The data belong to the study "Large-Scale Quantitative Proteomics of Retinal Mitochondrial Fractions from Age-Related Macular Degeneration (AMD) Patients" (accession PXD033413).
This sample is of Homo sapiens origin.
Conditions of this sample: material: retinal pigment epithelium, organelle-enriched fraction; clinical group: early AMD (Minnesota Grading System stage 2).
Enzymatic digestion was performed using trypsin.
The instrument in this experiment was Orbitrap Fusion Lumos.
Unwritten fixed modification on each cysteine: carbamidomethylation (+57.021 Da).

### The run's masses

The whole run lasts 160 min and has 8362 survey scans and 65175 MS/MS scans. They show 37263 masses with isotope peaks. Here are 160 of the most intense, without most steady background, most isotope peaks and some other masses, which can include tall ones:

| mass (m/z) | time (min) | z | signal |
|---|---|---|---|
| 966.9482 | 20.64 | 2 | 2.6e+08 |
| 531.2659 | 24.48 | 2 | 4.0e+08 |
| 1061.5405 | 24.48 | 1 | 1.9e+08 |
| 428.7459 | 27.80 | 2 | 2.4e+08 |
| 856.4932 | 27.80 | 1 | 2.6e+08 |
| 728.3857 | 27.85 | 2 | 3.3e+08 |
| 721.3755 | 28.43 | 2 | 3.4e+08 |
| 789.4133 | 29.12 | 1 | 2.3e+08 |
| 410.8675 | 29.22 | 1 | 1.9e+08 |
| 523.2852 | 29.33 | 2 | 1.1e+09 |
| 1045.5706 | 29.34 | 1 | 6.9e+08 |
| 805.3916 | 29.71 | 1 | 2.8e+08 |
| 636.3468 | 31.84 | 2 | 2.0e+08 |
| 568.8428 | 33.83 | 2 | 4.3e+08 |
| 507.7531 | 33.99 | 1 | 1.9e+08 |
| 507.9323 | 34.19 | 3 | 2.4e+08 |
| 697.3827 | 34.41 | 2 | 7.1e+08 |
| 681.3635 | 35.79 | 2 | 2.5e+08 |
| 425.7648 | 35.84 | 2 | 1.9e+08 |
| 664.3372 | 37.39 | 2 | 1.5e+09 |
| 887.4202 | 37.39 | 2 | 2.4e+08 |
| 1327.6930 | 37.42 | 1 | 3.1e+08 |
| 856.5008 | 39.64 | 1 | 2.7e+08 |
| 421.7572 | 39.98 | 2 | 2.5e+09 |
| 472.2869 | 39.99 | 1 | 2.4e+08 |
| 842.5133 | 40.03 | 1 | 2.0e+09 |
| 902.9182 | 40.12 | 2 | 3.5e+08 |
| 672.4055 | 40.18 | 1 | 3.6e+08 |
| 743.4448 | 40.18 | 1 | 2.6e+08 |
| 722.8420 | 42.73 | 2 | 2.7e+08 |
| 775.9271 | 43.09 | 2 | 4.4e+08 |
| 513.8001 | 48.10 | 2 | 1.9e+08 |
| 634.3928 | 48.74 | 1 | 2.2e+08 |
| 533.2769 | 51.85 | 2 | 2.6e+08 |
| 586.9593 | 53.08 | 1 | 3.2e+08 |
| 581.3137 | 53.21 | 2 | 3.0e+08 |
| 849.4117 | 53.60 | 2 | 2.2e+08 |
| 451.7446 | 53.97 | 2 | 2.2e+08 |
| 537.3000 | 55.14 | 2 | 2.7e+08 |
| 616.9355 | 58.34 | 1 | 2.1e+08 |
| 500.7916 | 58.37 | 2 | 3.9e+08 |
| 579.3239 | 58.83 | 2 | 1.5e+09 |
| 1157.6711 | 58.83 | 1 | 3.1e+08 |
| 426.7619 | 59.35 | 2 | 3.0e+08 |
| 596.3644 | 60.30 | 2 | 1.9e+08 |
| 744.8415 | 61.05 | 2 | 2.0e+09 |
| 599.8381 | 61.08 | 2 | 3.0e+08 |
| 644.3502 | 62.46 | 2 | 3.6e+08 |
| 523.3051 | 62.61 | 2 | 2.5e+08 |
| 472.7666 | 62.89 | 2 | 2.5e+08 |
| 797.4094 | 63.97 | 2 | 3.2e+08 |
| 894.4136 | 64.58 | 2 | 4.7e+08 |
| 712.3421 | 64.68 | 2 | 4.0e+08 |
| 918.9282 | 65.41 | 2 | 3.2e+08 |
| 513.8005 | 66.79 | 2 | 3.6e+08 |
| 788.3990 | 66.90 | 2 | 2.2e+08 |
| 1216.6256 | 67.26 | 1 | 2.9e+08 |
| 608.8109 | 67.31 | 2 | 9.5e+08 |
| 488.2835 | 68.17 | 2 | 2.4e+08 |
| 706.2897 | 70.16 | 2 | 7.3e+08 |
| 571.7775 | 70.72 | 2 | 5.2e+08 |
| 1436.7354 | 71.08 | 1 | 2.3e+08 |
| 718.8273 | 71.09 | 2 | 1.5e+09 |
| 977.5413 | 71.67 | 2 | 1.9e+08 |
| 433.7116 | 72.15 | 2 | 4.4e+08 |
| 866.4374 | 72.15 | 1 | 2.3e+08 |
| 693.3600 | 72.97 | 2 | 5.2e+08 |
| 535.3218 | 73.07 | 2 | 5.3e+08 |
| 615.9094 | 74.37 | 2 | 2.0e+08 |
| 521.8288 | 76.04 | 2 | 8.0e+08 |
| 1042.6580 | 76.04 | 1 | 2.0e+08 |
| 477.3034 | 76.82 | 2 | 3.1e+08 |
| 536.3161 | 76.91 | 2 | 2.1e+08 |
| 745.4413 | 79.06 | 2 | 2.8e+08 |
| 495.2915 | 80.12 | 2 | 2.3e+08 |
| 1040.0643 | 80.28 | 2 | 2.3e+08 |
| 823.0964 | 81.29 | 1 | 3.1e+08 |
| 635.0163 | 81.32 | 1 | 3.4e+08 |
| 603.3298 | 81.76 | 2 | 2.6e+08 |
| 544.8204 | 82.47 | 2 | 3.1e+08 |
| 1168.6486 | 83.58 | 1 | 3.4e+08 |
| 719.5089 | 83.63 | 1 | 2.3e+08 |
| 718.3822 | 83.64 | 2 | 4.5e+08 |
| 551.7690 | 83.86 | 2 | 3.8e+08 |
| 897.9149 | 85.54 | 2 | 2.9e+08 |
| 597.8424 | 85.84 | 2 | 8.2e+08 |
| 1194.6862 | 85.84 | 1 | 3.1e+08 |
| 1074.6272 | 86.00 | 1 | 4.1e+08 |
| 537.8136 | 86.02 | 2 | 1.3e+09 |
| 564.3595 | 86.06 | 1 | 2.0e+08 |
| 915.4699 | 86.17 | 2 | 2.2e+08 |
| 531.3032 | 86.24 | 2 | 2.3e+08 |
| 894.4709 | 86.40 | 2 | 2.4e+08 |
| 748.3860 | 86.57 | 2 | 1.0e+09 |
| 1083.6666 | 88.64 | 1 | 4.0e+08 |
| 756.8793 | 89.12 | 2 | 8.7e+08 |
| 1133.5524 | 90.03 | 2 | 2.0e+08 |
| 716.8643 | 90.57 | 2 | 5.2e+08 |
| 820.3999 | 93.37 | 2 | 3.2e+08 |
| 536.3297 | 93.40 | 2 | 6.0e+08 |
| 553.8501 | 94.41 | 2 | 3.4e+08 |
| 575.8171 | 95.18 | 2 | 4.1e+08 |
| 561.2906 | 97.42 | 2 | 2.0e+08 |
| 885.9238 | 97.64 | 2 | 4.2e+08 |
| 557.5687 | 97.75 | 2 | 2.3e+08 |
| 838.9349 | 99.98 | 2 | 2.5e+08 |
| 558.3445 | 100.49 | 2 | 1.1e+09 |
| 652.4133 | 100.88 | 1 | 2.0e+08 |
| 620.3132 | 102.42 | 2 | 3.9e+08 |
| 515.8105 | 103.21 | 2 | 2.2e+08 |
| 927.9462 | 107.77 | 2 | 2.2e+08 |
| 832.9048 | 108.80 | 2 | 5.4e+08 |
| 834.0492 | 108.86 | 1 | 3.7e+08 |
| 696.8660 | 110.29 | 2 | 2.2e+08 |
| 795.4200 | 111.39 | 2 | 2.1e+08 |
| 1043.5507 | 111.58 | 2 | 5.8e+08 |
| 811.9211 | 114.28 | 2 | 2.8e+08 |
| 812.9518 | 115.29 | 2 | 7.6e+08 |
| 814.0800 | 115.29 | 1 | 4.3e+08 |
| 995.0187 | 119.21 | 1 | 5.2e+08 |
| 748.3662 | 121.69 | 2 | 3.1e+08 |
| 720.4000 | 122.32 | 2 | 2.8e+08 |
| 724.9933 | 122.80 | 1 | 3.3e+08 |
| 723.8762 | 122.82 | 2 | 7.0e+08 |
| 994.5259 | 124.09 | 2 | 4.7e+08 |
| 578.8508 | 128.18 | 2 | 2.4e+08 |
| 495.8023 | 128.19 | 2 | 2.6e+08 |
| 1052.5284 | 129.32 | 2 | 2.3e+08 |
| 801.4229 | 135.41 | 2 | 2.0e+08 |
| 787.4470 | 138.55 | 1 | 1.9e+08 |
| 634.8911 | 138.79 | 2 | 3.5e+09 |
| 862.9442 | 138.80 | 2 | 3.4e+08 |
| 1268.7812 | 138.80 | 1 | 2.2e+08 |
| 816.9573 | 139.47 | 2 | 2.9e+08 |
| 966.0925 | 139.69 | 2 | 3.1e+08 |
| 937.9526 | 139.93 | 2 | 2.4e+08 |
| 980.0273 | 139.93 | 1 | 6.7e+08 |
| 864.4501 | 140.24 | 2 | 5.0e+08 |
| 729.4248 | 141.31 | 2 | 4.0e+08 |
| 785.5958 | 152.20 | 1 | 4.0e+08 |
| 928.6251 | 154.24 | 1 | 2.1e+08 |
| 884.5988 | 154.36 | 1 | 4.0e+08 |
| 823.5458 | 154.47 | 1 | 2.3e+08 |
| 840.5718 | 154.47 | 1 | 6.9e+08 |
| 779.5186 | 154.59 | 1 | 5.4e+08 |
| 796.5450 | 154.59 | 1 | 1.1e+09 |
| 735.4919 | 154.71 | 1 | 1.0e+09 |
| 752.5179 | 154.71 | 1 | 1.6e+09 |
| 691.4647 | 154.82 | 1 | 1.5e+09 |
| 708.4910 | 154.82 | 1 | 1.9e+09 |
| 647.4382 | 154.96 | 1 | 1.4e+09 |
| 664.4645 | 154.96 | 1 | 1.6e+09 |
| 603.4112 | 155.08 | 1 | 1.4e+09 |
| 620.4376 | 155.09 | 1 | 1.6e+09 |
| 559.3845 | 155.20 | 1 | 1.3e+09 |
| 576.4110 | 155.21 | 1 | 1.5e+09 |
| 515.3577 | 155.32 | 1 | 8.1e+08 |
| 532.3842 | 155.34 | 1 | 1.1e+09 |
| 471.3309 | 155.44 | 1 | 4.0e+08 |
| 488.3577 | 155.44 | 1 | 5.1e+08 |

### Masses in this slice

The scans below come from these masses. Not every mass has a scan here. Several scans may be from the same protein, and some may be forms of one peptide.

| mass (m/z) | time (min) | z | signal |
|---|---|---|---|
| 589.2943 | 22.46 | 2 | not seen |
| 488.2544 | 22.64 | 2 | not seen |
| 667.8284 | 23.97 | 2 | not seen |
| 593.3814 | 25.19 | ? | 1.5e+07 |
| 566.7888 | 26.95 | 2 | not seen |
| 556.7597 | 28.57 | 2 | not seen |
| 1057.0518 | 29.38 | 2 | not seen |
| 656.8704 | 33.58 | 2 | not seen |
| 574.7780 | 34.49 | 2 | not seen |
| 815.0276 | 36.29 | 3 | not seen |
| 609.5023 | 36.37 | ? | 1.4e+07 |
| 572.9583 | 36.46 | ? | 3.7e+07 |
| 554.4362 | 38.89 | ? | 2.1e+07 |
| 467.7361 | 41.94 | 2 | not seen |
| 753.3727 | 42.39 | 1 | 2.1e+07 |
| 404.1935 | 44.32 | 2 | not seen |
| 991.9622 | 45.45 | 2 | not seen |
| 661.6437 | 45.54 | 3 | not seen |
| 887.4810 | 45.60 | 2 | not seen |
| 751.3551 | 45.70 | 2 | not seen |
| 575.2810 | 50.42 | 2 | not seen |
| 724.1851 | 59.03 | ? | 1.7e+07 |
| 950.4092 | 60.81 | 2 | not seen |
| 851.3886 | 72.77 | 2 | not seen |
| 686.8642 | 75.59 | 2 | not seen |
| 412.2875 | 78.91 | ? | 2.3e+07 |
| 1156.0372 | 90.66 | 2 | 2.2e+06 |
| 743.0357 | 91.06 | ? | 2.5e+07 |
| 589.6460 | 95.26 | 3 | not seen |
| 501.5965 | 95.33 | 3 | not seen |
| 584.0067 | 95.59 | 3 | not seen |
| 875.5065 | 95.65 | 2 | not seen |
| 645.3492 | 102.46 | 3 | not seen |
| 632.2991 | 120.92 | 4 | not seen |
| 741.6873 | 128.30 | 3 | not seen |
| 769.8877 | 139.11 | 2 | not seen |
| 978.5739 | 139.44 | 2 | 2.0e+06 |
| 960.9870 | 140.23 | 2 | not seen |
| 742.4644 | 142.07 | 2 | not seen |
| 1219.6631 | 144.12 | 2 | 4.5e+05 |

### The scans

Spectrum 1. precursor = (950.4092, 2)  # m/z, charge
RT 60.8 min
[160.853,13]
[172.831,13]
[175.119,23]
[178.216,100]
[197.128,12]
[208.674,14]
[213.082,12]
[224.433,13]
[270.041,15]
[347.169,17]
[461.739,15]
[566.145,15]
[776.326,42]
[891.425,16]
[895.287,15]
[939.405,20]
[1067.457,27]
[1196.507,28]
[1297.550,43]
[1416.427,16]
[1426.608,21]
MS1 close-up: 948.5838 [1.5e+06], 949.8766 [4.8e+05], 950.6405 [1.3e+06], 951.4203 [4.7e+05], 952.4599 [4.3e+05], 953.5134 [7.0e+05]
Top candidate: LTEMQTEQYWNEGDR 99%
Source protein: AFG1-like ATPase (AFG1L, Q8WV93)
Peaks accounted for:
1297.550 y(10)
776.326 y(6)
1196.507 y(9)
1067.457 y(8)
175.119 y(1)
939.405 y(7)
347.169 y(3)
197.128 b(2)-18

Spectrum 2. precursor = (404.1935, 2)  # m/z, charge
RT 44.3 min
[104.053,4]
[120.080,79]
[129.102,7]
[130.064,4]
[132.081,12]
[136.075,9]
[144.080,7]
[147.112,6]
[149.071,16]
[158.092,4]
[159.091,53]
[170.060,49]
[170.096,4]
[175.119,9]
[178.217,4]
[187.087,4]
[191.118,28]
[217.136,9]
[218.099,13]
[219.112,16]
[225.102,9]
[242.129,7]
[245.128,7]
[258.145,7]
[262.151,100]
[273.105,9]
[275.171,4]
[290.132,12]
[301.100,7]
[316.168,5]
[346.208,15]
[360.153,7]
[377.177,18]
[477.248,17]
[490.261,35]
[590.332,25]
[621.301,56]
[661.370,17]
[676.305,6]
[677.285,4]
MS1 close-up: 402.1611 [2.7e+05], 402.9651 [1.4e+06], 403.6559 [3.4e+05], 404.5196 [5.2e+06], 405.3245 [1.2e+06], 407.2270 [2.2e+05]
Top candidate: unidentified

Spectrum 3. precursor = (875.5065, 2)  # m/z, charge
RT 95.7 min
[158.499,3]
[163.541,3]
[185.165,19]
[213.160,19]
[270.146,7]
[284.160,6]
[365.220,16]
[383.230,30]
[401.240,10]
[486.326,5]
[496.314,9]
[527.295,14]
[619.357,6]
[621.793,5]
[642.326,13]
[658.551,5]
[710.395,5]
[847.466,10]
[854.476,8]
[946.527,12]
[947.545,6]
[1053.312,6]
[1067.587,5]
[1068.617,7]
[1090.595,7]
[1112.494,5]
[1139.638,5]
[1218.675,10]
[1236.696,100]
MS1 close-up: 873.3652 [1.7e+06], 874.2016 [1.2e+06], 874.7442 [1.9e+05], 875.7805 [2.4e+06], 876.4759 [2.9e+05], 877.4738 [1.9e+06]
Top candidate: VISTIPATLLVDHVGSK 99%
Source protein: Solute carrier family 2, facilitated glucose transporter member 12 (SLC2A12, Q8TD20)
Peaks accounted for:
1236.696 y(12)
383.230 b(4)-18
185.165 a(2)
213.160 b(2)
527.295 y(5)
642.326 y(6)
401.240 b(4)
1218.675 y(12)-18
496.314 b(5)-18
854.476 y(8)
270.146 internal-PAT
1068.617 y(10)
1139.638 y(11)

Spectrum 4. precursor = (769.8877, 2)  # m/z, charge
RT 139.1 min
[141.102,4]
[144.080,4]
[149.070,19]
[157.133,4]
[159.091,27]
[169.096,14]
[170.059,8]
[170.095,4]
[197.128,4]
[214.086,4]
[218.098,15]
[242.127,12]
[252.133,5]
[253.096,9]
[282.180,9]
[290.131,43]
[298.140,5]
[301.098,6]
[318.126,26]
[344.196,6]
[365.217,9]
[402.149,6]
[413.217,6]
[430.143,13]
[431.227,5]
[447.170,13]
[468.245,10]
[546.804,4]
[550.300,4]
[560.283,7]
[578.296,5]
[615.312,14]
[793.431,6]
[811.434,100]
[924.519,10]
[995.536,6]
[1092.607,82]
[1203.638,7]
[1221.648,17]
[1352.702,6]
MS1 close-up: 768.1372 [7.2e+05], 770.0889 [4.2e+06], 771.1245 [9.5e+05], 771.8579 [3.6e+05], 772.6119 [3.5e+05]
Top candidate: WMEPAIPVFSFSK 99%
Source protein: Protein O-glucosyltransferase 1 (POGLUT1, Q8NBL1)
Peaks accounted for:
811.434 y(7)
1092.607 y(10)
290.131 a(2)
159.091 imm. W
318.126 b(2)
1221.648 y(11)
169.096 internal-PA
615.312 y(5)
447.170 b(3)
468.245 y(4)
924.519 y(8)
282.180 internal-PAI
1203.638 y(11)-18
344.196 internal-PVF
1352.702 y(12)
431.227 internal-PVFS
298.140 internal-EPA
578.296 internal-PVFSF
197.128 internal-PV
546.804 y(10)(2+)
141.102 internal-PA-28

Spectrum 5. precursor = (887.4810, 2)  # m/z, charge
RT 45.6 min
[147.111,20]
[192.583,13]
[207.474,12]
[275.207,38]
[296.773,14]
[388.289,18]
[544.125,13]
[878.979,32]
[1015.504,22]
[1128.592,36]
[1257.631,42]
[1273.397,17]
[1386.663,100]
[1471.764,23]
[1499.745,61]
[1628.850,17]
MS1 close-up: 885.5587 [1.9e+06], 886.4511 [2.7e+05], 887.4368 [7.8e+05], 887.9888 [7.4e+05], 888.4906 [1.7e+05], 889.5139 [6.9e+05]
Top candidate: ASTLLRDEELEEIKK 90%
Source protein: Calcineurin B homologous protein 1 (CHP1, Q99653)
Peaks accounted for:
1386.663 b(12)
1499.745 b(13)
1257.631 b(11)
275.207 y(2)
1128.592 b(10)
878.979 precursor-17(2+)
1471.764 a(13)
1015.504 b(9)
147.111 y(1)
388.289 y(3)

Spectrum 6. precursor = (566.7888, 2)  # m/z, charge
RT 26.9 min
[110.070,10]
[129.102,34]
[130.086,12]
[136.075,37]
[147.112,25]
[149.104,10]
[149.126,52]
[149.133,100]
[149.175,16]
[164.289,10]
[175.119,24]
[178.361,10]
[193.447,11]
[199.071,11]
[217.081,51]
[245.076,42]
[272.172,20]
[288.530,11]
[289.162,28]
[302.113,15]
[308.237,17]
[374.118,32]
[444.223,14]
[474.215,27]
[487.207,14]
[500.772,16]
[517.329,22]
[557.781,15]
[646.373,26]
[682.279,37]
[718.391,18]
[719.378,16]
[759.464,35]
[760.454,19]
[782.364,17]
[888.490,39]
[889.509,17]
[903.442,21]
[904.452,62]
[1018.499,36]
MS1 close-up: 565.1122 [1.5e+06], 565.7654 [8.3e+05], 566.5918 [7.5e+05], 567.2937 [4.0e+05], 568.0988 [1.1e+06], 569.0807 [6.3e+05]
Against scan 5, the neutral mass is about 641.38 Da lighter. Shared peaks include that scan's y(1). Shifted by that mass: that scan's b(9) to 374.118 (b(3) here), b(10) to 487.207 (b(4) here).
Top candidate: DEELEEIKK 99%
Source protein: Calcineurin B homologous protein 1 (CHP1, Q99653)
Peaks accounted for:
217.081 a(2)
245.076 b(2)
888.490 y(7)
759.464 y(6)
129.102 y(1)-18
374.118 b(3)
646.373 y(5)
147.112 y(1)
517.329 y(4)
500.772 y(8)-17(2+)
557.781 precursor-18(2+)
487.207 b(4)
130.086 y(1)-17

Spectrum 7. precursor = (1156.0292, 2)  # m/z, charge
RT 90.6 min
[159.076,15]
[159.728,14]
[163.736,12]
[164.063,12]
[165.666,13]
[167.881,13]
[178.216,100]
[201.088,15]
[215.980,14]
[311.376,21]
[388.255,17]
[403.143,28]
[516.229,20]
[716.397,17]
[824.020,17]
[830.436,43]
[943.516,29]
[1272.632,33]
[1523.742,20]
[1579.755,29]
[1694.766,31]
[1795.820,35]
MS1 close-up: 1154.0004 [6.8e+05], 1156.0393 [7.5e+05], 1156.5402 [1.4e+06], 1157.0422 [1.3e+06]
Top candidate: SAEDLTDGSYDDVLNAEQLQK 99%
Source protein: a variant or close relative of Armadillo repeat-containing protein 10 (ARMC10, Q8N2F6)
Peaks accounted for:
830.436 y(7)
1795.820 y(16)
1272.632 y(11)
1694.766 y(15)
943.516 y(8)
1579.755 y(14)
403.143 b(4)
516.229 b(5)
716.397 y(6)
388.255 y(3)
201.088 internal-AE
159.076 b(2)

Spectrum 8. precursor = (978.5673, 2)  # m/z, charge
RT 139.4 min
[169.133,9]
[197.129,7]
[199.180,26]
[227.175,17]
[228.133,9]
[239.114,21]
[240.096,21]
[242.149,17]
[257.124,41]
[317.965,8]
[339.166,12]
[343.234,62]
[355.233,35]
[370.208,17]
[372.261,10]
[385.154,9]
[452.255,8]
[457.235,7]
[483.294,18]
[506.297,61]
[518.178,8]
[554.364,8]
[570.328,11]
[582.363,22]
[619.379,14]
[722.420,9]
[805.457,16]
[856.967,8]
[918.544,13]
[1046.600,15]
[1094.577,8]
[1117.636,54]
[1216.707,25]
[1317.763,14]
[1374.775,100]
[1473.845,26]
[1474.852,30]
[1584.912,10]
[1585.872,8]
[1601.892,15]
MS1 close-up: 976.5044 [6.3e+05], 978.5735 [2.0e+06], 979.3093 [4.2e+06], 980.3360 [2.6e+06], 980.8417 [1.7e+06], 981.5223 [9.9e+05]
Top candidate: LLQQVGTVAQLWIYPVK 99%
Source protein: Mitochondrial amidoxime-reducing component 1 (MTARC1, Q5VT66)
Peaks accounted for:
1374.775 y(12)
343.234 y(3)
506.297 y(4)
1117.636 y(9)
257.124 internal-QQ
355.233 b(3)
1474.852 y(13) M+1
199.180 a(2)
1473.845 y(13)
1216.707 y(10)
582.363 b(5)
483.294 b(4)
370.208 internal-LQQ
227.175 b(2)
242.149 internal-LQ
805.457 y(6)
1601.892 y(14)
1046.600 y(8)
1317.763 y(11)
619.379 y(5)
918.544 y(7)
722.420 b(7)-18
228.133 internal-QV
169.133 internal-PV-28
856.967 y(15)-17(2+)
554.364 a(5)
197.129 internal-PV

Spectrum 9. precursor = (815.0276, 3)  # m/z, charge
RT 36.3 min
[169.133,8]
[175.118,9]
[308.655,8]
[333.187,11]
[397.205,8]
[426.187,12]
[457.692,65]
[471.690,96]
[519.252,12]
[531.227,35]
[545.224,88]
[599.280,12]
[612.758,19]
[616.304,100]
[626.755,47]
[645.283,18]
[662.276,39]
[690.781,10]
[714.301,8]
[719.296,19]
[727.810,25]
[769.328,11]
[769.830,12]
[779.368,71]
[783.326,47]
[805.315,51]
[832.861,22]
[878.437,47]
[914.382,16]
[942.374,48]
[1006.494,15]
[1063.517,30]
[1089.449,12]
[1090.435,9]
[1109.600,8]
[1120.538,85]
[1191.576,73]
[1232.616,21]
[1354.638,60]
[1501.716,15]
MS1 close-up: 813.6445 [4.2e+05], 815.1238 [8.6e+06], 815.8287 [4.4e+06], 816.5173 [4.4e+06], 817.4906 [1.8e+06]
Top candidate: TREEECHFYAGGQVYPGEASR 99%
Source protein: Peroxiredoxin-4 (PRDX4, Q13162)
Peaks accounted for:
616.304 y(6)
471.690 b(7)(2+)
545.224 b(8)(2+)
1120.538 y(11)
1191.576 y(12)
779.368 y(7)
1354.638 y(13)
805.315 b(6)
942.374 b(7)
626.755 b(9)(2+)
783.326 b(13)(2+)
878.437 y(8)
662.276 b(10)(2+)
1063.517 y(10)
832.861 b(14)(2+)
719.296 b(12)(2+)
645.283 b(5)
914.382 a(7)
1501.716 y(14)
1006.494 y(9)
599.280 y(6)-17
1089.449 b(8)
519.252 y(5)
333.187 y(3)
690.781 b(11)(2+)
175.118 y(1)
308.655 y(6)(2+)

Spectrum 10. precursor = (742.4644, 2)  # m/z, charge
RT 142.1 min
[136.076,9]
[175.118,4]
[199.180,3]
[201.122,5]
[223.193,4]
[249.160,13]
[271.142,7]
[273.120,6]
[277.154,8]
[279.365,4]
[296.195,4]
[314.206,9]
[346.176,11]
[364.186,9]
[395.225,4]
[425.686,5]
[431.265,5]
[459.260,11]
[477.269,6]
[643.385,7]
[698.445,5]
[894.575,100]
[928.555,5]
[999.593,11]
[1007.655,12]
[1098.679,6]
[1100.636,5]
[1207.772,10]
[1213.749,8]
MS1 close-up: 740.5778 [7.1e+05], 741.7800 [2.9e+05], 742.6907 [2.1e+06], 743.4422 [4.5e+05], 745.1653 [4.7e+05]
Top candidate: YISLLPVIPVTLR 99%
Source protein: Sterol regulatory element-binding protein cleavage-activating protein (SCAP, Q12770)
Peaks accounted for:
894.575 y(8)
249.160 a(2)
1007.655 y(9)
346.176 b(3)-18
459.260 b(4)-18
1207.772 y(11)
136.076 imm. Y
314.206 internal-ISL
364.186 b(3)
277.154 b(2)
477.269 b(4)
201.122 internal-IS
175.118 y(1)
296.195 internal-ISL-18
Probably mixed in: SANLVAATLGAILNR, 2+, precursor 742.43. Ions: b(3) 273.120, y(6) 643.385, y(9) 928.555, y(10) 999.593

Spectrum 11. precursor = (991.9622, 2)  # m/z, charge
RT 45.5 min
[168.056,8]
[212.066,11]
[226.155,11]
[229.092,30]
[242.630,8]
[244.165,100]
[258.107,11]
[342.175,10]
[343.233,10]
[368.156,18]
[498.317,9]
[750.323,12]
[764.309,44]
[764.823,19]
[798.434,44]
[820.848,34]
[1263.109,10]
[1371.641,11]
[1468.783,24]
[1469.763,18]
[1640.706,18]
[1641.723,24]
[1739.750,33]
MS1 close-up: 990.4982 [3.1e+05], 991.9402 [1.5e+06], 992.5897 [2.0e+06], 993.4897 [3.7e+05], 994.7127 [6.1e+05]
Top candidate: NNICFMSHHQEELVPK 90%
Source protein: Solute carrier family 2, facilitated glucose transporter member 12 (SLC2A12, Q8TD20)
Peaks accounted for:
244.165 y(2)
764.309 b(12)(2+)
820.848 b(13)(2+)
1739.750 b(14)
229.092 b(2)
1641.723 b(13) M+1
1640.706 b(13)
226.155 y(2)-18
212.066 b(2)-17
258.107 internal-QE
343.233 y(3)
342.175 b(3)

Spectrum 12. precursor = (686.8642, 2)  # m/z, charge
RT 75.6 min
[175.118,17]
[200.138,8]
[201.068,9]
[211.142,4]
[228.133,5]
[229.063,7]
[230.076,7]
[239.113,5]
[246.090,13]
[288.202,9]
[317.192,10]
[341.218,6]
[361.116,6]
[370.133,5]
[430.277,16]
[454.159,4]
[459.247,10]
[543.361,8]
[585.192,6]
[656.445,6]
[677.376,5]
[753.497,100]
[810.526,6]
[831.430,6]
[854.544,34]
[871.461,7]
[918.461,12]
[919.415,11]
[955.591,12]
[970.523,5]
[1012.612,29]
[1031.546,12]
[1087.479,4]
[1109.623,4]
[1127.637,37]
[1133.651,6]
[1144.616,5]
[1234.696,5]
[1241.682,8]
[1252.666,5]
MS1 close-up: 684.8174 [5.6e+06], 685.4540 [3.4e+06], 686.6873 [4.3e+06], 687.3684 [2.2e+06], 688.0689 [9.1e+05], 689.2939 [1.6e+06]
Top candidate: MNDGTTPLILAAR 99%
Source protein: Neurogenic locus notch homolog protein 2 (NOTCH2, Q04721)
Peaks accounted for:
753.497 y(7)
1127.637 y(11)
854.544 y(8)
1012.612 y(10)
175.118 y(1)
430.277 y(4)
246.090 b(2)
955.591 y(9)
317.192 y(3)
543.361 y(5)
1241.682 y(12)
230.076 internal-ND
229.063 b(2)-17
656.445 y(6)
361.116 b(3)
211.142 internal-PL
1109.623 y(11)-18
Probably mixed in: NLLLSGAQLEASR, 2+, precursor 686.38. Ions: b(2) 228.133, b(3) 341.218, y(8) 831.430, y(9) 918.461, y(10) 1031.546

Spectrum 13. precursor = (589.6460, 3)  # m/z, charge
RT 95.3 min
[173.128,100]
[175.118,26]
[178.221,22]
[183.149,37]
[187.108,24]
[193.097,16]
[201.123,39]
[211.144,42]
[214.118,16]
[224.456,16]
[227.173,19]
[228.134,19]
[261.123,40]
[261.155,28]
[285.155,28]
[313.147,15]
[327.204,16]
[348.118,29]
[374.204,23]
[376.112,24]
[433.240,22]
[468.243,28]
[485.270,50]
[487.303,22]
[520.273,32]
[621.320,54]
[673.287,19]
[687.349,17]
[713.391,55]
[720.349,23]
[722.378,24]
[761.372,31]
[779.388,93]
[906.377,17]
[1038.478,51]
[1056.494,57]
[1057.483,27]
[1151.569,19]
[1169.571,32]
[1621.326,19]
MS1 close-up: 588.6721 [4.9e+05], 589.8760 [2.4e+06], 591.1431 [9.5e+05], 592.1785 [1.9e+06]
Top candidate: SLANVILGGYGTTSTAGGK 99%
Source protein: NAD(P) transhydrogenase, mitochondrial (NNT, Q13423)
Peaks accounted for:
173.128 a(2)
779.388 y(9)
1056.494 y(12)
621.320 y(7)
1038.478 y(12)-18
485.270 b(5)
201.123 b(2)
520.273 y(6)
1169.571 y(13)
761.372 y(9)-18
261.155 y(3)
285.155 internal-ANV
468.243 b(5)-17
187.108 y(2)-17
433.240 y(5)
227.173 internal-IL
228.134 internal-LGG
1151.569 y(13)-18
327.204 internal-NVI
214.118 internal-NV

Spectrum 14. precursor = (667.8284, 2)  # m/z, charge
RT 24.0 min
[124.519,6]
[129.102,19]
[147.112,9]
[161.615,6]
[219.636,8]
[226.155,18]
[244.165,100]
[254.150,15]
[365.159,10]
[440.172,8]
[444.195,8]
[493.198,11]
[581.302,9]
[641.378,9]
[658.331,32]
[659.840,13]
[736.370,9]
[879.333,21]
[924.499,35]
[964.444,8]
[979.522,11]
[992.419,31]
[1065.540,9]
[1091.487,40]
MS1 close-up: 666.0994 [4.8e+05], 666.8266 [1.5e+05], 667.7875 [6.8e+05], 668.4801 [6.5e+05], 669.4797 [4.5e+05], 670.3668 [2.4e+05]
Against scan 11, this peptide measures about 648.27 Da lighter. Recurring here: scan 11's y(2). Moved by the same mass, divided by the ion's charge: scan 11's b(12)(2+) to 440.172 (b(7)(2+) here), b(13) to 992.419 (b(8) here), b(14) to 1091.487 (b(9) here).
Top candidate: MSHHQEELVPK 99%
Source protein: Solute carrier family 2, facilitated glucose transporter member 12 (SLC2A12, Q8TD20)
Peaks accounted for:
244.165 y(2)
1091.487 b(9)
992.419 b(8)
879.333 b(7)
129.102 y(1)-18
226.155 y(2)-18
493.198 b(4)
979.522 y(8)
147.112 y(1)
440.172 b(7)(2+)

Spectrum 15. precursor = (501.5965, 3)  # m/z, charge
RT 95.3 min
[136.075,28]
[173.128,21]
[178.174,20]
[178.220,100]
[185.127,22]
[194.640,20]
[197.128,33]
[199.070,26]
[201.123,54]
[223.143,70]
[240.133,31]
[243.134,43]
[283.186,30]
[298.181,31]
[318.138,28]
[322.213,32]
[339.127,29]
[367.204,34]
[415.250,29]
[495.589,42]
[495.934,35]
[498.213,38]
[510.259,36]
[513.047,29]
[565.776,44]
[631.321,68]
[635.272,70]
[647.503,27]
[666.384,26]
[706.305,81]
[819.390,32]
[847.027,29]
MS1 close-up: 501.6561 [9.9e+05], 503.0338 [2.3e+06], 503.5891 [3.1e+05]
Top candidate: QLLESLLAHYCR 99%
Source protein: GATOR2 complex protein WDR59 (WDR59, Q6PJI9)
Peaks accounted for:
706.305 y(5)
635.272 y(4)
631.321 y(10)(2+)
565.776 y(9)-18(2+)
495.589 precursor-18(3+)
498.213 y(3)
510.259 y(8)(2+)
819.390 y(6)
318.138 y(4)(2+)
136.075 imm. Y
666.384 b(6)-18

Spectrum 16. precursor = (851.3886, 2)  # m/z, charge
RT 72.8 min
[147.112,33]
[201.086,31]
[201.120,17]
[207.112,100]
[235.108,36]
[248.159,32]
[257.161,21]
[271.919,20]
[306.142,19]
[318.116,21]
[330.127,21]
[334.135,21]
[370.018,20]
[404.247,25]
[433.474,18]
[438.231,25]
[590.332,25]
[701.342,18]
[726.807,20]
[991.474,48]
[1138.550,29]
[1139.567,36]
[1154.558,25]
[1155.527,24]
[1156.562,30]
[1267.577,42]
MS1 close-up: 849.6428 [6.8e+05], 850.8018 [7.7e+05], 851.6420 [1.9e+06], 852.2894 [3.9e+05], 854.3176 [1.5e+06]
Top candidate: AYAEEFGNETWGVTK 99%
Source protein: Calreticulin (CALR, P27797)
Peaks accounted for:
207.112 a(2)
991.474 y(9)
1267.577 y(11)
235.108 b(2)
147.112 y(1)
248.159 y(2)
201.086 internal-AE
1138.550 y(10)
404.247 y(4)
590.332 y(5)
330.127 internal-AEE
334.135 internal-EFG
306.142 b(3)

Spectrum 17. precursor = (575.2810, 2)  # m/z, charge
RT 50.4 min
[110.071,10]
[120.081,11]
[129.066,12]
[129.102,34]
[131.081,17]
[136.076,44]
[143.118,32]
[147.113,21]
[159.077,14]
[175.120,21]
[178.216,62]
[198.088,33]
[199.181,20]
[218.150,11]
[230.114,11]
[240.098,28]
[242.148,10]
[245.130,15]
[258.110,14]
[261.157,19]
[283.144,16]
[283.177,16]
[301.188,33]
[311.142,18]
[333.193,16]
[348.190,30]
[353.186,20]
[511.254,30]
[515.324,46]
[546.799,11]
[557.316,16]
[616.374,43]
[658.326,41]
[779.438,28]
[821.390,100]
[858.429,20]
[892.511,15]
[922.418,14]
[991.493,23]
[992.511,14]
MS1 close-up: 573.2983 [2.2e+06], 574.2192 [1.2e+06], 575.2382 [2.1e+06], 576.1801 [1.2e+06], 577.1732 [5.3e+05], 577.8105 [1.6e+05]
Top candidate: ASGIYFYSNK 99%
Source protein: AarF domain-containing protein kinase 1 (ADCK1, Q86TW2)
Peaks accounted for:
821.390 y(6)
136.076 imm. Y
658.326 y(5)
129.102 y(1)-18
198.088 b(3)-18
348.190 y(3)
511.254 y(4)
991.493 y(8)
147.113 y(1)
261.157 y(2)
131.081 a(2)
159.077 b(2)
120.081 imm. F

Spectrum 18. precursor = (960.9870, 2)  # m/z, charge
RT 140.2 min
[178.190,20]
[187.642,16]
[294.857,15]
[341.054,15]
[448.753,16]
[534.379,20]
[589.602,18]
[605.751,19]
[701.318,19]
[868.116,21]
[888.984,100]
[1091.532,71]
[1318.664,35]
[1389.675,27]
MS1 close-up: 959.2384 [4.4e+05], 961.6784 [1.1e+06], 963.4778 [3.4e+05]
Top candidate: SMISLAGGLPNPNMFPFK 60%
Source protein: Kynurenine/alpha-aminoadipate aminotransferase, mitochondrial (AADAT, Q8N5Z0), if the peptide is right
Peaks accounted for:
1091.532 y(9)
1318.664 y(12)
1389.675 y(13)

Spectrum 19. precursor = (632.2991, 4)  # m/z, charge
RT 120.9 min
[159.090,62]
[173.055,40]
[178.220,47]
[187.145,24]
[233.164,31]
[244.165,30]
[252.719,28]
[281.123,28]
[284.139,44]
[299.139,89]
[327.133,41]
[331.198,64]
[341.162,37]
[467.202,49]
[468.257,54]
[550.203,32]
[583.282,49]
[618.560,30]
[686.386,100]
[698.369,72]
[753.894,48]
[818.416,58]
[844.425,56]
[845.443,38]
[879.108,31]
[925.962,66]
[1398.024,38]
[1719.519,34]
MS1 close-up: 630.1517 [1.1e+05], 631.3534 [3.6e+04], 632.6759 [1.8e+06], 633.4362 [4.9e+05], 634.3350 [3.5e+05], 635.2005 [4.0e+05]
Top candidate: GDGPWYYYETIDKELIDHSPK 90%
Source protein: NADH dehydrogenase [ubiquinone] 1 beta subcomplex subunit 5, mitochondrial (NDUFB5, O43674)
Peaks accounted for:
698.369 y(12)(2+)
925.962 y(15)(2+)
331.198 y(3)
159.090 imm. W
844.425 y(14)(2+)
468.257 y(4)
583.282 y(5)
753.894 y(13)-18(2+)
284.139 internal-PW
327.133 b(4)
173.055 b(2)
341.162 internal-GPW
244.165 y(2)

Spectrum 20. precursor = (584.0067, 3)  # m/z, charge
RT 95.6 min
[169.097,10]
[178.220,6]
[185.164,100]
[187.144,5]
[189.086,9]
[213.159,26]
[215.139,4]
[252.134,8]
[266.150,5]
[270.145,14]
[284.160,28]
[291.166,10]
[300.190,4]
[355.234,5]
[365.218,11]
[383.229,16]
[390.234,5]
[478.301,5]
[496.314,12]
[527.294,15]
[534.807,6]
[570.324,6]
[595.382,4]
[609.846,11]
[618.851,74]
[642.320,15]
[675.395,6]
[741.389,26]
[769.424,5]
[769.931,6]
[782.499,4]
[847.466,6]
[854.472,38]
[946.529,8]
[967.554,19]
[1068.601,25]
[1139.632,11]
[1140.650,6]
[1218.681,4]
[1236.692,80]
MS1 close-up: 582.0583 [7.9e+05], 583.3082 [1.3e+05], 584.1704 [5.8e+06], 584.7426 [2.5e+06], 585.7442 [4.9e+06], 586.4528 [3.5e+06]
The same neutral mass as scan 3, at another charge and at about the same time. Shared peaks include scan 3's b(2), y(5), y(6), y(8), y(10), y(11) and y(12).
Top candidate: VISTIPATLLVDHVGSK 99%
Source protein: Solute carrier family 2, facilitated glucose transporter member 12 (SLC2A12, Q8TD20)
Peaks accounted for:
185.164 a(2)
1236.692 y(12)
618.851 y(12)(2+)
854.472 y(8)
741.389 y(7)
213.159 b(2)
1068.601 y(10)
967.554 y(9)
383.229 b(4)-18
527.294 y(5)
642.320 y(6)
270.145 internal-PAT
496.314 b(5)-18
609.846 y(12)-18(2+)
1139.632 y(11)
169.097 internal-PA
291.166 y(3)
189.086 internal-ST
252.134 internal-PAT-18
675.395 y(13)(2+)
534.807 y(10)(2+)
769.931 y(15)(2+) M+1
570.324 y(11)(2+)
390.234 y(4)
187.144 internal-TI-28
769.424 y(15)(2+)
595.382 internal-PATLLV
1218.681 y(12)-18
215.139 internal-TI
300.190 b(3)

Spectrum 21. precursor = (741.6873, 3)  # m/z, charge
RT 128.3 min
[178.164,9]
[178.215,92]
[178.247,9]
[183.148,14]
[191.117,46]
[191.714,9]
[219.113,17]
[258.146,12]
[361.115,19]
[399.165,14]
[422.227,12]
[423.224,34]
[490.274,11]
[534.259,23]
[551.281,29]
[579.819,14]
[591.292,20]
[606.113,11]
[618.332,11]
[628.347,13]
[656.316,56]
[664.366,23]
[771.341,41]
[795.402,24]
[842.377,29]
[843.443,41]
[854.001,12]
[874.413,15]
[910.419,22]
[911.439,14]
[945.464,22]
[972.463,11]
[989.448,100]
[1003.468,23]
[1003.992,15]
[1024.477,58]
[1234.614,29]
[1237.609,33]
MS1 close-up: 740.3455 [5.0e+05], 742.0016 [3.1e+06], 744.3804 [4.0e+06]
Top candidate: FADTRPWDPLNDMIQFEK 99%
Source protein: Oxysterol-binding protein-related protein 8 (OSBPL8, Q9BZF1)
Peaks accounted for:
989.448 b(8)
1024.477 y(8)
191.117 a(2)
771.341 b(13)-18(2+)
423.224 y(3)
551.281 y(4)
1234.614 y(10)
795.402 y(6)
664.366 y(5)
534.259 y(4)-17
945.464 y(15)(2+)
591.292 b(5)
361.115 internal-NDM
219.113 b(2)
874.413 b(7)
399.165 internal-PWD
258.146 y(2)-18

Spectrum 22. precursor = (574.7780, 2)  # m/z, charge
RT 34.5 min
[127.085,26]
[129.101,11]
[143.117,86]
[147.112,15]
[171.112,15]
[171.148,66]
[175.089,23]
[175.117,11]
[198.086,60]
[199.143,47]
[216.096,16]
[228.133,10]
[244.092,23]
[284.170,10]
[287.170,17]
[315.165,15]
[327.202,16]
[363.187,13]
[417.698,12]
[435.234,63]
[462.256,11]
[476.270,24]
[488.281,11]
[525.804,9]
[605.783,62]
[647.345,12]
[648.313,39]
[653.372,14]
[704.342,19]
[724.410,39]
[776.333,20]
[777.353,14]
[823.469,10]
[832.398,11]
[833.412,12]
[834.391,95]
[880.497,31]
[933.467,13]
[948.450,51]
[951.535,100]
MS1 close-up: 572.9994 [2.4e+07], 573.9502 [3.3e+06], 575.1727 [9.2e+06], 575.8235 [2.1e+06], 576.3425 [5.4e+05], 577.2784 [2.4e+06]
Top candidate: GSAVWCQNVK 99%
Source protein: Prosaposin (PSAP, P07602)
Peaks accounted for:
834.391 y(6)
198.086 b(3)-18
648.313 y(5)
287.170 a(4)
216.096 b(3)
147.112 y(1)
315.165 b(4)
933.467 y(7)
417.698 y(6)(2+)
488.281 y(4)
129.101 y(1)-18
Probably mixed in: VVAGVANALAHK, 2+, precursor 575.34. Ions: b(2) 199.143, y(2) 284.170, b(4) 327.202, y(6) 653.372, y(7) 724.410, y(9) 880.497, y(10) 951.535

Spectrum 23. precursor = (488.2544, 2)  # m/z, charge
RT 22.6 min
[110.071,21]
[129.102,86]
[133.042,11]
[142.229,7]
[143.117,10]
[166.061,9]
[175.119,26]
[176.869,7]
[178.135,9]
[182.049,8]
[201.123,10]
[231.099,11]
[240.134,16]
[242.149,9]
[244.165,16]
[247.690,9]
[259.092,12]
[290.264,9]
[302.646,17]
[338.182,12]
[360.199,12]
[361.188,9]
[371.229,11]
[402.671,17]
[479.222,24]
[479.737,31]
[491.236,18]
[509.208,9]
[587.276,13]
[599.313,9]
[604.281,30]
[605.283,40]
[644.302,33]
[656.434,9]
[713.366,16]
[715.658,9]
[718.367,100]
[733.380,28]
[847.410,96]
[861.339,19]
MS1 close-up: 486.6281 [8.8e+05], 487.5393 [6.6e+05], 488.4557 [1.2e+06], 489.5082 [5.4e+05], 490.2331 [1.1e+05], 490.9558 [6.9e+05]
Top candidate: KELNMGQR 99%
Source protein: Medium-chain specific acyl-CoA dehydrogenase, mitochondrial (ACADM, P11310)
Peaks accounted for:
718.367 y(6)
847.410 y(7)
605.283 y(5)
479.737 precursor-17(2+)
175.119 y(1)
491.236 y(4)
240.134 b(2)-18
360.199 y(3)
371.229 b(3)

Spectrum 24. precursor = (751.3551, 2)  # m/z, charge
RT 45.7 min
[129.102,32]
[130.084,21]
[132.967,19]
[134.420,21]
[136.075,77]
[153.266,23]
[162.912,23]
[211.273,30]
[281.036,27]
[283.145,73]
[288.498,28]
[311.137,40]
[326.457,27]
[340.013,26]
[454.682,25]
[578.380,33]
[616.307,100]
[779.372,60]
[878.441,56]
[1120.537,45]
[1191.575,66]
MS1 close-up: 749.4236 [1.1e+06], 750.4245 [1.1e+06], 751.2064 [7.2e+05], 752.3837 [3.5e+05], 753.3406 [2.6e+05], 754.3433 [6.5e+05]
Compared with scan 9, this peptide measures about 941.37 Da lighter. The peaks in common include scan 9's y(6), y(7), y(8), y(11) and y(12).
Top candidate: FYAGGQVYPGEASR 90%
Source protein: Peroxiredoxin-4 (PRDX4, Q13162)
Peaks accounted for:
616.307 y(6)
136.075 imm. Y
283.145 a(2)
1191.575 y(12)
779.372 y(7)
878.441 y(8)
1120.537 y(11)
311.137 b(2)

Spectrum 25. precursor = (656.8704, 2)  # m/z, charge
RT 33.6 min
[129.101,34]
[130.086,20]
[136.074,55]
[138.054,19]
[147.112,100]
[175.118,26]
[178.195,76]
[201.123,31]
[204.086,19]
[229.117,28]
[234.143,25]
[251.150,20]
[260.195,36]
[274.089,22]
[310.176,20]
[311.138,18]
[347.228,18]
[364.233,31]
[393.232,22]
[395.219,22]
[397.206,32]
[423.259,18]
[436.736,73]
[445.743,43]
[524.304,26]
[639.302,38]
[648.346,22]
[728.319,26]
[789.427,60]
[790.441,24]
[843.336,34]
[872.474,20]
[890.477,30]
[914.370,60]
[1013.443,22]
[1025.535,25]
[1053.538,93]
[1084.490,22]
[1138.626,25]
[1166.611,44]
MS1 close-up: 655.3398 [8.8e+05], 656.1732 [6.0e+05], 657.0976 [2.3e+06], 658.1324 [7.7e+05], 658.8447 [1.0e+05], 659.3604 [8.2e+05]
Top candidate: RVHPALDTYIK 99%
Source protein: Testis-expressed protein 264 (TEX264, Q9Y6I9)
Peaks accounted for:
147.112 y(1)
1053.538 b(9)
436.736 b(8)-18(2+)
789.427 b(7)
136.074 imm. Y
1166.611 b(10)
445.743 b(8)(2+)
260.195 y(2)
129.101 y(1)-18
397.206 internal-PALD
201.123 internal-LD-28
890.477 b(8)
229.117 internal-LD
524.304 y(4)
1138.626 y(10)-18
393.232 b(3)
395.219 b(7)(2+)
648.346 precursor-17(2+)
872.474 b(8)-18
130.086 y(1)-17
423.259 y(3)

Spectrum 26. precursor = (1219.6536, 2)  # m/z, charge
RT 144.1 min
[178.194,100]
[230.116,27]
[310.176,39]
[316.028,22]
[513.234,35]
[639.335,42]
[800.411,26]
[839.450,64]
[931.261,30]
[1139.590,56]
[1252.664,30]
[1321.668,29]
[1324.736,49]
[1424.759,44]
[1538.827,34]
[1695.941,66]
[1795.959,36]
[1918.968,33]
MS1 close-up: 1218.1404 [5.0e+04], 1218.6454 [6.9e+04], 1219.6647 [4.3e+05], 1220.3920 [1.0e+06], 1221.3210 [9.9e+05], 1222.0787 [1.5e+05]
Top candidate: TQAETIVSALTALSNVSLDTIYK 90%
Source protein: Coiled-coil domain-containing protein 90B, mitochondrial (CCDC90B, Q9GZT6)
Peaks accounted for:
839.450 y(7)
1139.590 y(10)
1424.759 y(13)
639.335 y(5)
310.176 y(2)
513.234 b(5)-18
1252.664 y(11)
230.116 b(2)

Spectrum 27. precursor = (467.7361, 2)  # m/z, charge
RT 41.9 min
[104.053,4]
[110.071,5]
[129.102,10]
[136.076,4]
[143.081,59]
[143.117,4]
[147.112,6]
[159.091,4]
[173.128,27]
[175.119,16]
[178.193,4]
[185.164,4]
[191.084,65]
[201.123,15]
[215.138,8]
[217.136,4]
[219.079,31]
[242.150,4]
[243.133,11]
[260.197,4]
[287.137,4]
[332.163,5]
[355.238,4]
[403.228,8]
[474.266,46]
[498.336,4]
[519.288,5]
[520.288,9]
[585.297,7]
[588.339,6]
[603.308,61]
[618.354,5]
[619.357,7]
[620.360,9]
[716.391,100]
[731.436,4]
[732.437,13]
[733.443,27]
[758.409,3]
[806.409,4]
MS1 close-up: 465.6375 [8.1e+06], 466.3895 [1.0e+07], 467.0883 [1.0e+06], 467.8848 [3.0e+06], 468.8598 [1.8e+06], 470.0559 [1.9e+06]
Top candidate: SMLEAVER 99%
Source protein: Oxysterol-binding protein-related protein 1 (OSBPL1A, Q9BXW6)
Peaks accounted for:
716.391 y(6)
191.084 a(2)
603.308 y(5)
474.266 y(4)
219.079 b(2)
175.119 y(1)
243.133 internal-LE
403.228 y(3)
215.138 internal-LE-28
585.297 y(5)-18
332.163 b(3)
287.137 y(2)-17
104.053 imm. M

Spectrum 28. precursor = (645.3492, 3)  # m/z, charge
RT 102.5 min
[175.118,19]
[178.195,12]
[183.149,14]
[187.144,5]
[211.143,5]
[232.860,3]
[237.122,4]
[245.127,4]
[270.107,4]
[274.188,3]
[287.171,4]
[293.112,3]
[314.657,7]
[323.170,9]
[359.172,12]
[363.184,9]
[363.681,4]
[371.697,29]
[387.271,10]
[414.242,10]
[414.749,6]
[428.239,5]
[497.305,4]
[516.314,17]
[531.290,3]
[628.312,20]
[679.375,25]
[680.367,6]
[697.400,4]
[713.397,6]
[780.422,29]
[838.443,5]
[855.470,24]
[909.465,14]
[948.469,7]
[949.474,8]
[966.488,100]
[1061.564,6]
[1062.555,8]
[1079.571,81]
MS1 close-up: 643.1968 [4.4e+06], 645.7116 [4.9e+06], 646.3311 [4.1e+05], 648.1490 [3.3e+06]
Top candidate: TGKPFNPLLGETYELVR 99%
Source protein: Oxysterol-binding protein-related protein 1 (OSBPL1A, Q9BXW6)
Peaks accounted for:
966.488 y(8)
1079.571 y(9)
780.422 y(6)
371.697 b(7)(2+)
679.375 y(5)
855.470 b(8)
628.312 b(6)-17
175.118 y(1)
516.314 y(4)
909.465 y(7)
183.149 internal-PL-28
359.172 internal-PFN
387.271 y(3)
323.170 b(6)(2+)
363.184 b(7)-17(2+)
949.474 y(8)-18 M+1
314.657 b(6)-17(2+)
948.469 y(8)-18
1061.564 y(9)-18
428.239 b(8)(2+)
211.143 internal-PL
838.443 b(8)-17
245.127 internal-PF
287.171 b(3)
293.112 internal-YE
274.188 y(2)
531.290 b(5)

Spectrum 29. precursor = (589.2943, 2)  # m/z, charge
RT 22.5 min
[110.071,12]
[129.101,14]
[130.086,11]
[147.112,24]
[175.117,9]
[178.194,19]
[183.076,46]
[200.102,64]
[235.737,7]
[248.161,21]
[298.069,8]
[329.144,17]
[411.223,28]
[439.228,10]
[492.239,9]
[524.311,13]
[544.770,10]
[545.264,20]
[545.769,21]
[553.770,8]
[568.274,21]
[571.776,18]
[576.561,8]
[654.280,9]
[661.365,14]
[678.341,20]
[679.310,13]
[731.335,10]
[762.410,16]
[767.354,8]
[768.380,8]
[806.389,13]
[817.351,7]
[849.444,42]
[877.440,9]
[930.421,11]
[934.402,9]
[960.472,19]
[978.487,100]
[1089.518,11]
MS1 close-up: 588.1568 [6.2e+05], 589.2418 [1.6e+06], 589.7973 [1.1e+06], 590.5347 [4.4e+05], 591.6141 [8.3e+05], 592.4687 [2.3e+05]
Top candidate: AQESTHIYTK 99%
Source protein: Sulfite oxidase, mitochondrial (SUOX, P51687)
Peaks accounted for:
978.487 y(8)
200.102 b(2)
183.076 b(2)-17
849.444 y(7)
411.223 y(3)
147.112 y(1)
248.161 y(2)
545.769 y(9)-17(2+) M+1
545.264 y(9)-17(2+)
960.472 y(8)-18
329.144 b(3)
762.410 y(6)
661.365 y(5)
129.101 y(1)-18
524.311 y(4)
110.071 imm. H
1089.518 y(9)-17
130.086 y(1)-17
930.421 b(8)
439.228 internal-STHI
544.770 y(9)-18(2+)
654.280 b(6)
767.354 b(7)
553.770 y(9)(2+)

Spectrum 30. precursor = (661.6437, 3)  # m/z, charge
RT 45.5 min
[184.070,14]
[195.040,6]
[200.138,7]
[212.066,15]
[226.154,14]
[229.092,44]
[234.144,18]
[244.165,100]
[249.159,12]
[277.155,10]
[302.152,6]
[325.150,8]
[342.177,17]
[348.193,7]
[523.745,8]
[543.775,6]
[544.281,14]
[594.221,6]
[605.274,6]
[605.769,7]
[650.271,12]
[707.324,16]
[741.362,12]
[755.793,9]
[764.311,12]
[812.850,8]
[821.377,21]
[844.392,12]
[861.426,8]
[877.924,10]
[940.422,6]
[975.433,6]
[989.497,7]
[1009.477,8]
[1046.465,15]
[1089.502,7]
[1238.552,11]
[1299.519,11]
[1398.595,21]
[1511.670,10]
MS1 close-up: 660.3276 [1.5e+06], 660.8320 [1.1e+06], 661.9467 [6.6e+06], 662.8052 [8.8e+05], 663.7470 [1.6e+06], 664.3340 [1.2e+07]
The same neutral mass as scan 11, at another charge and at about the same time. Recurring here: scan 11's b(2), b(3), b(12)(2+) and y(2).
Top candidate: NNICFMSHHQEELVPK 90%
Source protein: Solute carrier family 2, facilitated glucose transporter member 12 (SLC2A12, Q8TD20)
Peaks accounted for:
244.165 y(2)
229.092 b(2)
821.377 y(13)(2+)
342.177 b(3)
212.066 b(2)-17
226.154 y(2)-18
741.362 y(12)(2+)
764.311 b(12)(2+)
877.924 y(14)(2+)
755.793 b(12)-17(2+)
325.150 b(3)-17

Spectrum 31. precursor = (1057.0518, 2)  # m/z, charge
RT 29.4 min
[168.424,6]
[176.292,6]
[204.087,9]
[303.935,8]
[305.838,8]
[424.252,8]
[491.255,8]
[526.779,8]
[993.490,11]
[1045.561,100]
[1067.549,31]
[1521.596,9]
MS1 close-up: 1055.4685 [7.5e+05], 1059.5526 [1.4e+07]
Top candidate: EQEAKREPVGNDVATILSR via the M+1 peak 50%
Source protein: Actin-binding protein WASF3 (WASF3, Q9UPY6), if the peptide is right
Peaks accounted for:
1045.561 y(10)
1067.549 b(9)

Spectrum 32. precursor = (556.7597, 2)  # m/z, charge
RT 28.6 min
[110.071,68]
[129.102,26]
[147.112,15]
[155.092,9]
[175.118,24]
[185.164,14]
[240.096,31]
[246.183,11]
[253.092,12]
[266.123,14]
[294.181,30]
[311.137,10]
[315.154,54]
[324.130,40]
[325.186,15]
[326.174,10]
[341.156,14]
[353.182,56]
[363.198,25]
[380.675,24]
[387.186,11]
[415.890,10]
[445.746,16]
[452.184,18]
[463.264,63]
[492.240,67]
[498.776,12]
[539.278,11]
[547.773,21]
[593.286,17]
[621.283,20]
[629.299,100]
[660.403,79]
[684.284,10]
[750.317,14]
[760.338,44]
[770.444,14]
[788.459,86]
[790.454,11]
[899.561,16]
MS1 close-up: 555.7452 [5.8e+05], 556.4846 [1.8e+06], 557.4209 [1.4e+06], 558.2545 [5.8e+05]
Top candidate: [Gln->pyro-Glu]-QQLMHETSR 99%
Source protein: Coiled-coil domain-containing protein 90B, mitochondrial (CCDC90B, Q9GZT6)
Peaks accounted for:
629.299 y(5)
110.071 imm. H
492.240 y(4)
353.182 b(3)
315.154 y(5)(2+)
760.338 y(6)
240.096 b(2)
363.198 y(3)
175.118 y(1)
380.675 y(6)(2+)
621.283 b(5)
593.286 a(5)
325.186 a(3)
750.317 b(6)
Probably mixed in: DAHQSLLATR, 2+, precursor 556.30. Ions: b(3) 324.130, b(4) 452.184, y(6) 660.403, y(7) 788.459

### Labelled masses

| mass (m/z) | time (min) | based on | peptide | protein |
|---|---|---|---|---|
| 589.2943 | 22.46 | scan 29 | AQESTHIYTK | SUOX |
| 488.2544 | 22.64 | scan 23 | KELNMGQR | ACADM |
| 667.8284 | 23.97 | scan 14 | MSHHQEELVPK | SLC2A12 |
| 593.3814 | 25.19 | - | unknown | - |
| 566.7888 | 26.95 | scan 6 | DEELEEIKK | CHP1 |
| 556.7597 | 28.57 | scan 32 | [Gln->pyro-Glu]-QQLMHETSR | CCDC90B |
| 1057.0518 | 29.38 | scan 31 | EQEAKREPVGNDVATILSR via the M+1 peak (uncertain) | WASF3, if the peptide is right |
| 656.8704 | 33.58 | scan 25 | RVHPALDTYIK | TEX264 |
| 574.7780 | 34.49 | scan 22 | GSAVWCQNVK | PSAP |
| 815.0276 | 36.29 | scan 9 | TREEECHFYAGGQVYPGEASR | PRDX4 |
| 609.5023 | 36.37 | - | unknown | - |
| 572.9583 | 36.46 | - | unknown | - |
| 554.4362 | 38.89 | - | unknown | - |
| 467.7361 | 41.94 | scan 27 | SMLEAVER | OSBPL1A |
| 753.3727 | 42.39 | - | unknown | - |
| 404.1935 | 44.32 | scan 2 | unknown | - |
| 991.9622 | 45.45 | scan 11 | NNICFMSHHQEELVPK | SLC2A12 |
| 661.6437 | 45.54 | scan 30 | NNICFMSHHQEELVPK | SLC2A12 |
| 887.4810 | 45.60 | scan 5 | ASTLLRDEELEEIKK | CHP1 |
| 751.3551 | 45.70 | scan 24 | FYAGGQVYPGEASR | PRDX4 |
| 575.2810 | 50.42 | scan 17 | ASGIYFYSNK | ADCK1 |
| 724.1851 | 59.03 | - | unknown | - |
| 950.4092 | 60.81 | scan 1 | LTEMQTEQYWNEGDR | AFG1L |
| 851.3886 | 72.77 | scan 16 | AYAEEFGNETWGVTK | CALR |
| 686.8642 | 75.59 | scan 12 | MNDGTTPLILAAR | NOTCH2 |
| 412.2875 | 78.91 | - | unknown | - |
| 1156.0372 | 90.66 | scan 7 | SAEDLTDGSYDDVLNAEQLQK | a variant or close relative of ARMC10 |
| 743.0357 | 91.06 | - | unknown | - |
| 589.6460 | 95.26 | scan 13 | SLANVILGGYGTTSTAGGK | NNT |
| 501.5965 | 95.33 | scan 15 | QLLESLLAHYCR | WDR59 |
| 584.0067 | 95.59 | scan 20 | VISTIPATLLVDHVGSK | SLC2A12 |
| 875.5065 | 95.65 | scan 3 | VISTIPATLLVDHVGSK | SLC2A12 |
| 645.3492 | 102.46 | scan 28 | TGKPFNPLLGETYELVR | OSBPL1A |
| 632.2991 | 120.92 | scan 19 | GDGPWYYYETIDKELIDHSPK | NDUFB5 |
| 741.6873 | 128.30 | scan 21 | FADTRPWDPLNDMIQFEK | OSBPL8 |
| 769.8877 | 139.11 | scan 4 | WMEPAIPVFSFSK | POGLUT1 |
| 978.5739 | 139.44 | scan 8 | LLQQVGTVAQLWIYPVK | MTARC1 |
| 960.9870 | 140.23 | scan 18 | SMISLAGGLPNPNMFPFK (uncertain) | AADAT, if the peptide is right |
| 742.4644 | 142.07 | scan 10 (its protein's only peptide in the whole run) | YISLLPVIPVTLR | SCAP (rests on one peptide) |
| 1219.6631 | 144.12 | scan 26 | TQAETIVSALTALSNVSLDTIYK | CCDC90B |

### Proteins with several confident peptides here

- Scans 3, 11, 14, 20 and 30: 3 peptides of Solute carrier family 2, facilitated glucose transporter member 12 (SLC2A12, Q8TD20). These scans cover residues 328-344 and 572-587 of its 617 residues.
- Scans 5 and 6: 2 peptides of Calcineurin B homologous protein 1 (CHP1, Q99653). These scans cover residues 5-19 of its 195 residues.
- Scans 9 and 24: 2 peptides of Peroxiredoxin-4 (PRDX4, Q13162). These scans cover residues 46-66 of its 271 residues.
- Scans 26 and 32: 2 peptides of Coiled-coil domain-containing protein 90B, mitochondrial (CCDC90B, Q9GZT6). These scans cover residues 78-100 and 153-161 of its 254 residues.
- Scans 27 and 28: 2 peptides of Oxysterol-binding protein-related protein 1 (OSBPL1A, Q9BXW6). These scans cover residues 128-135 and 621-637 of its 950 residues.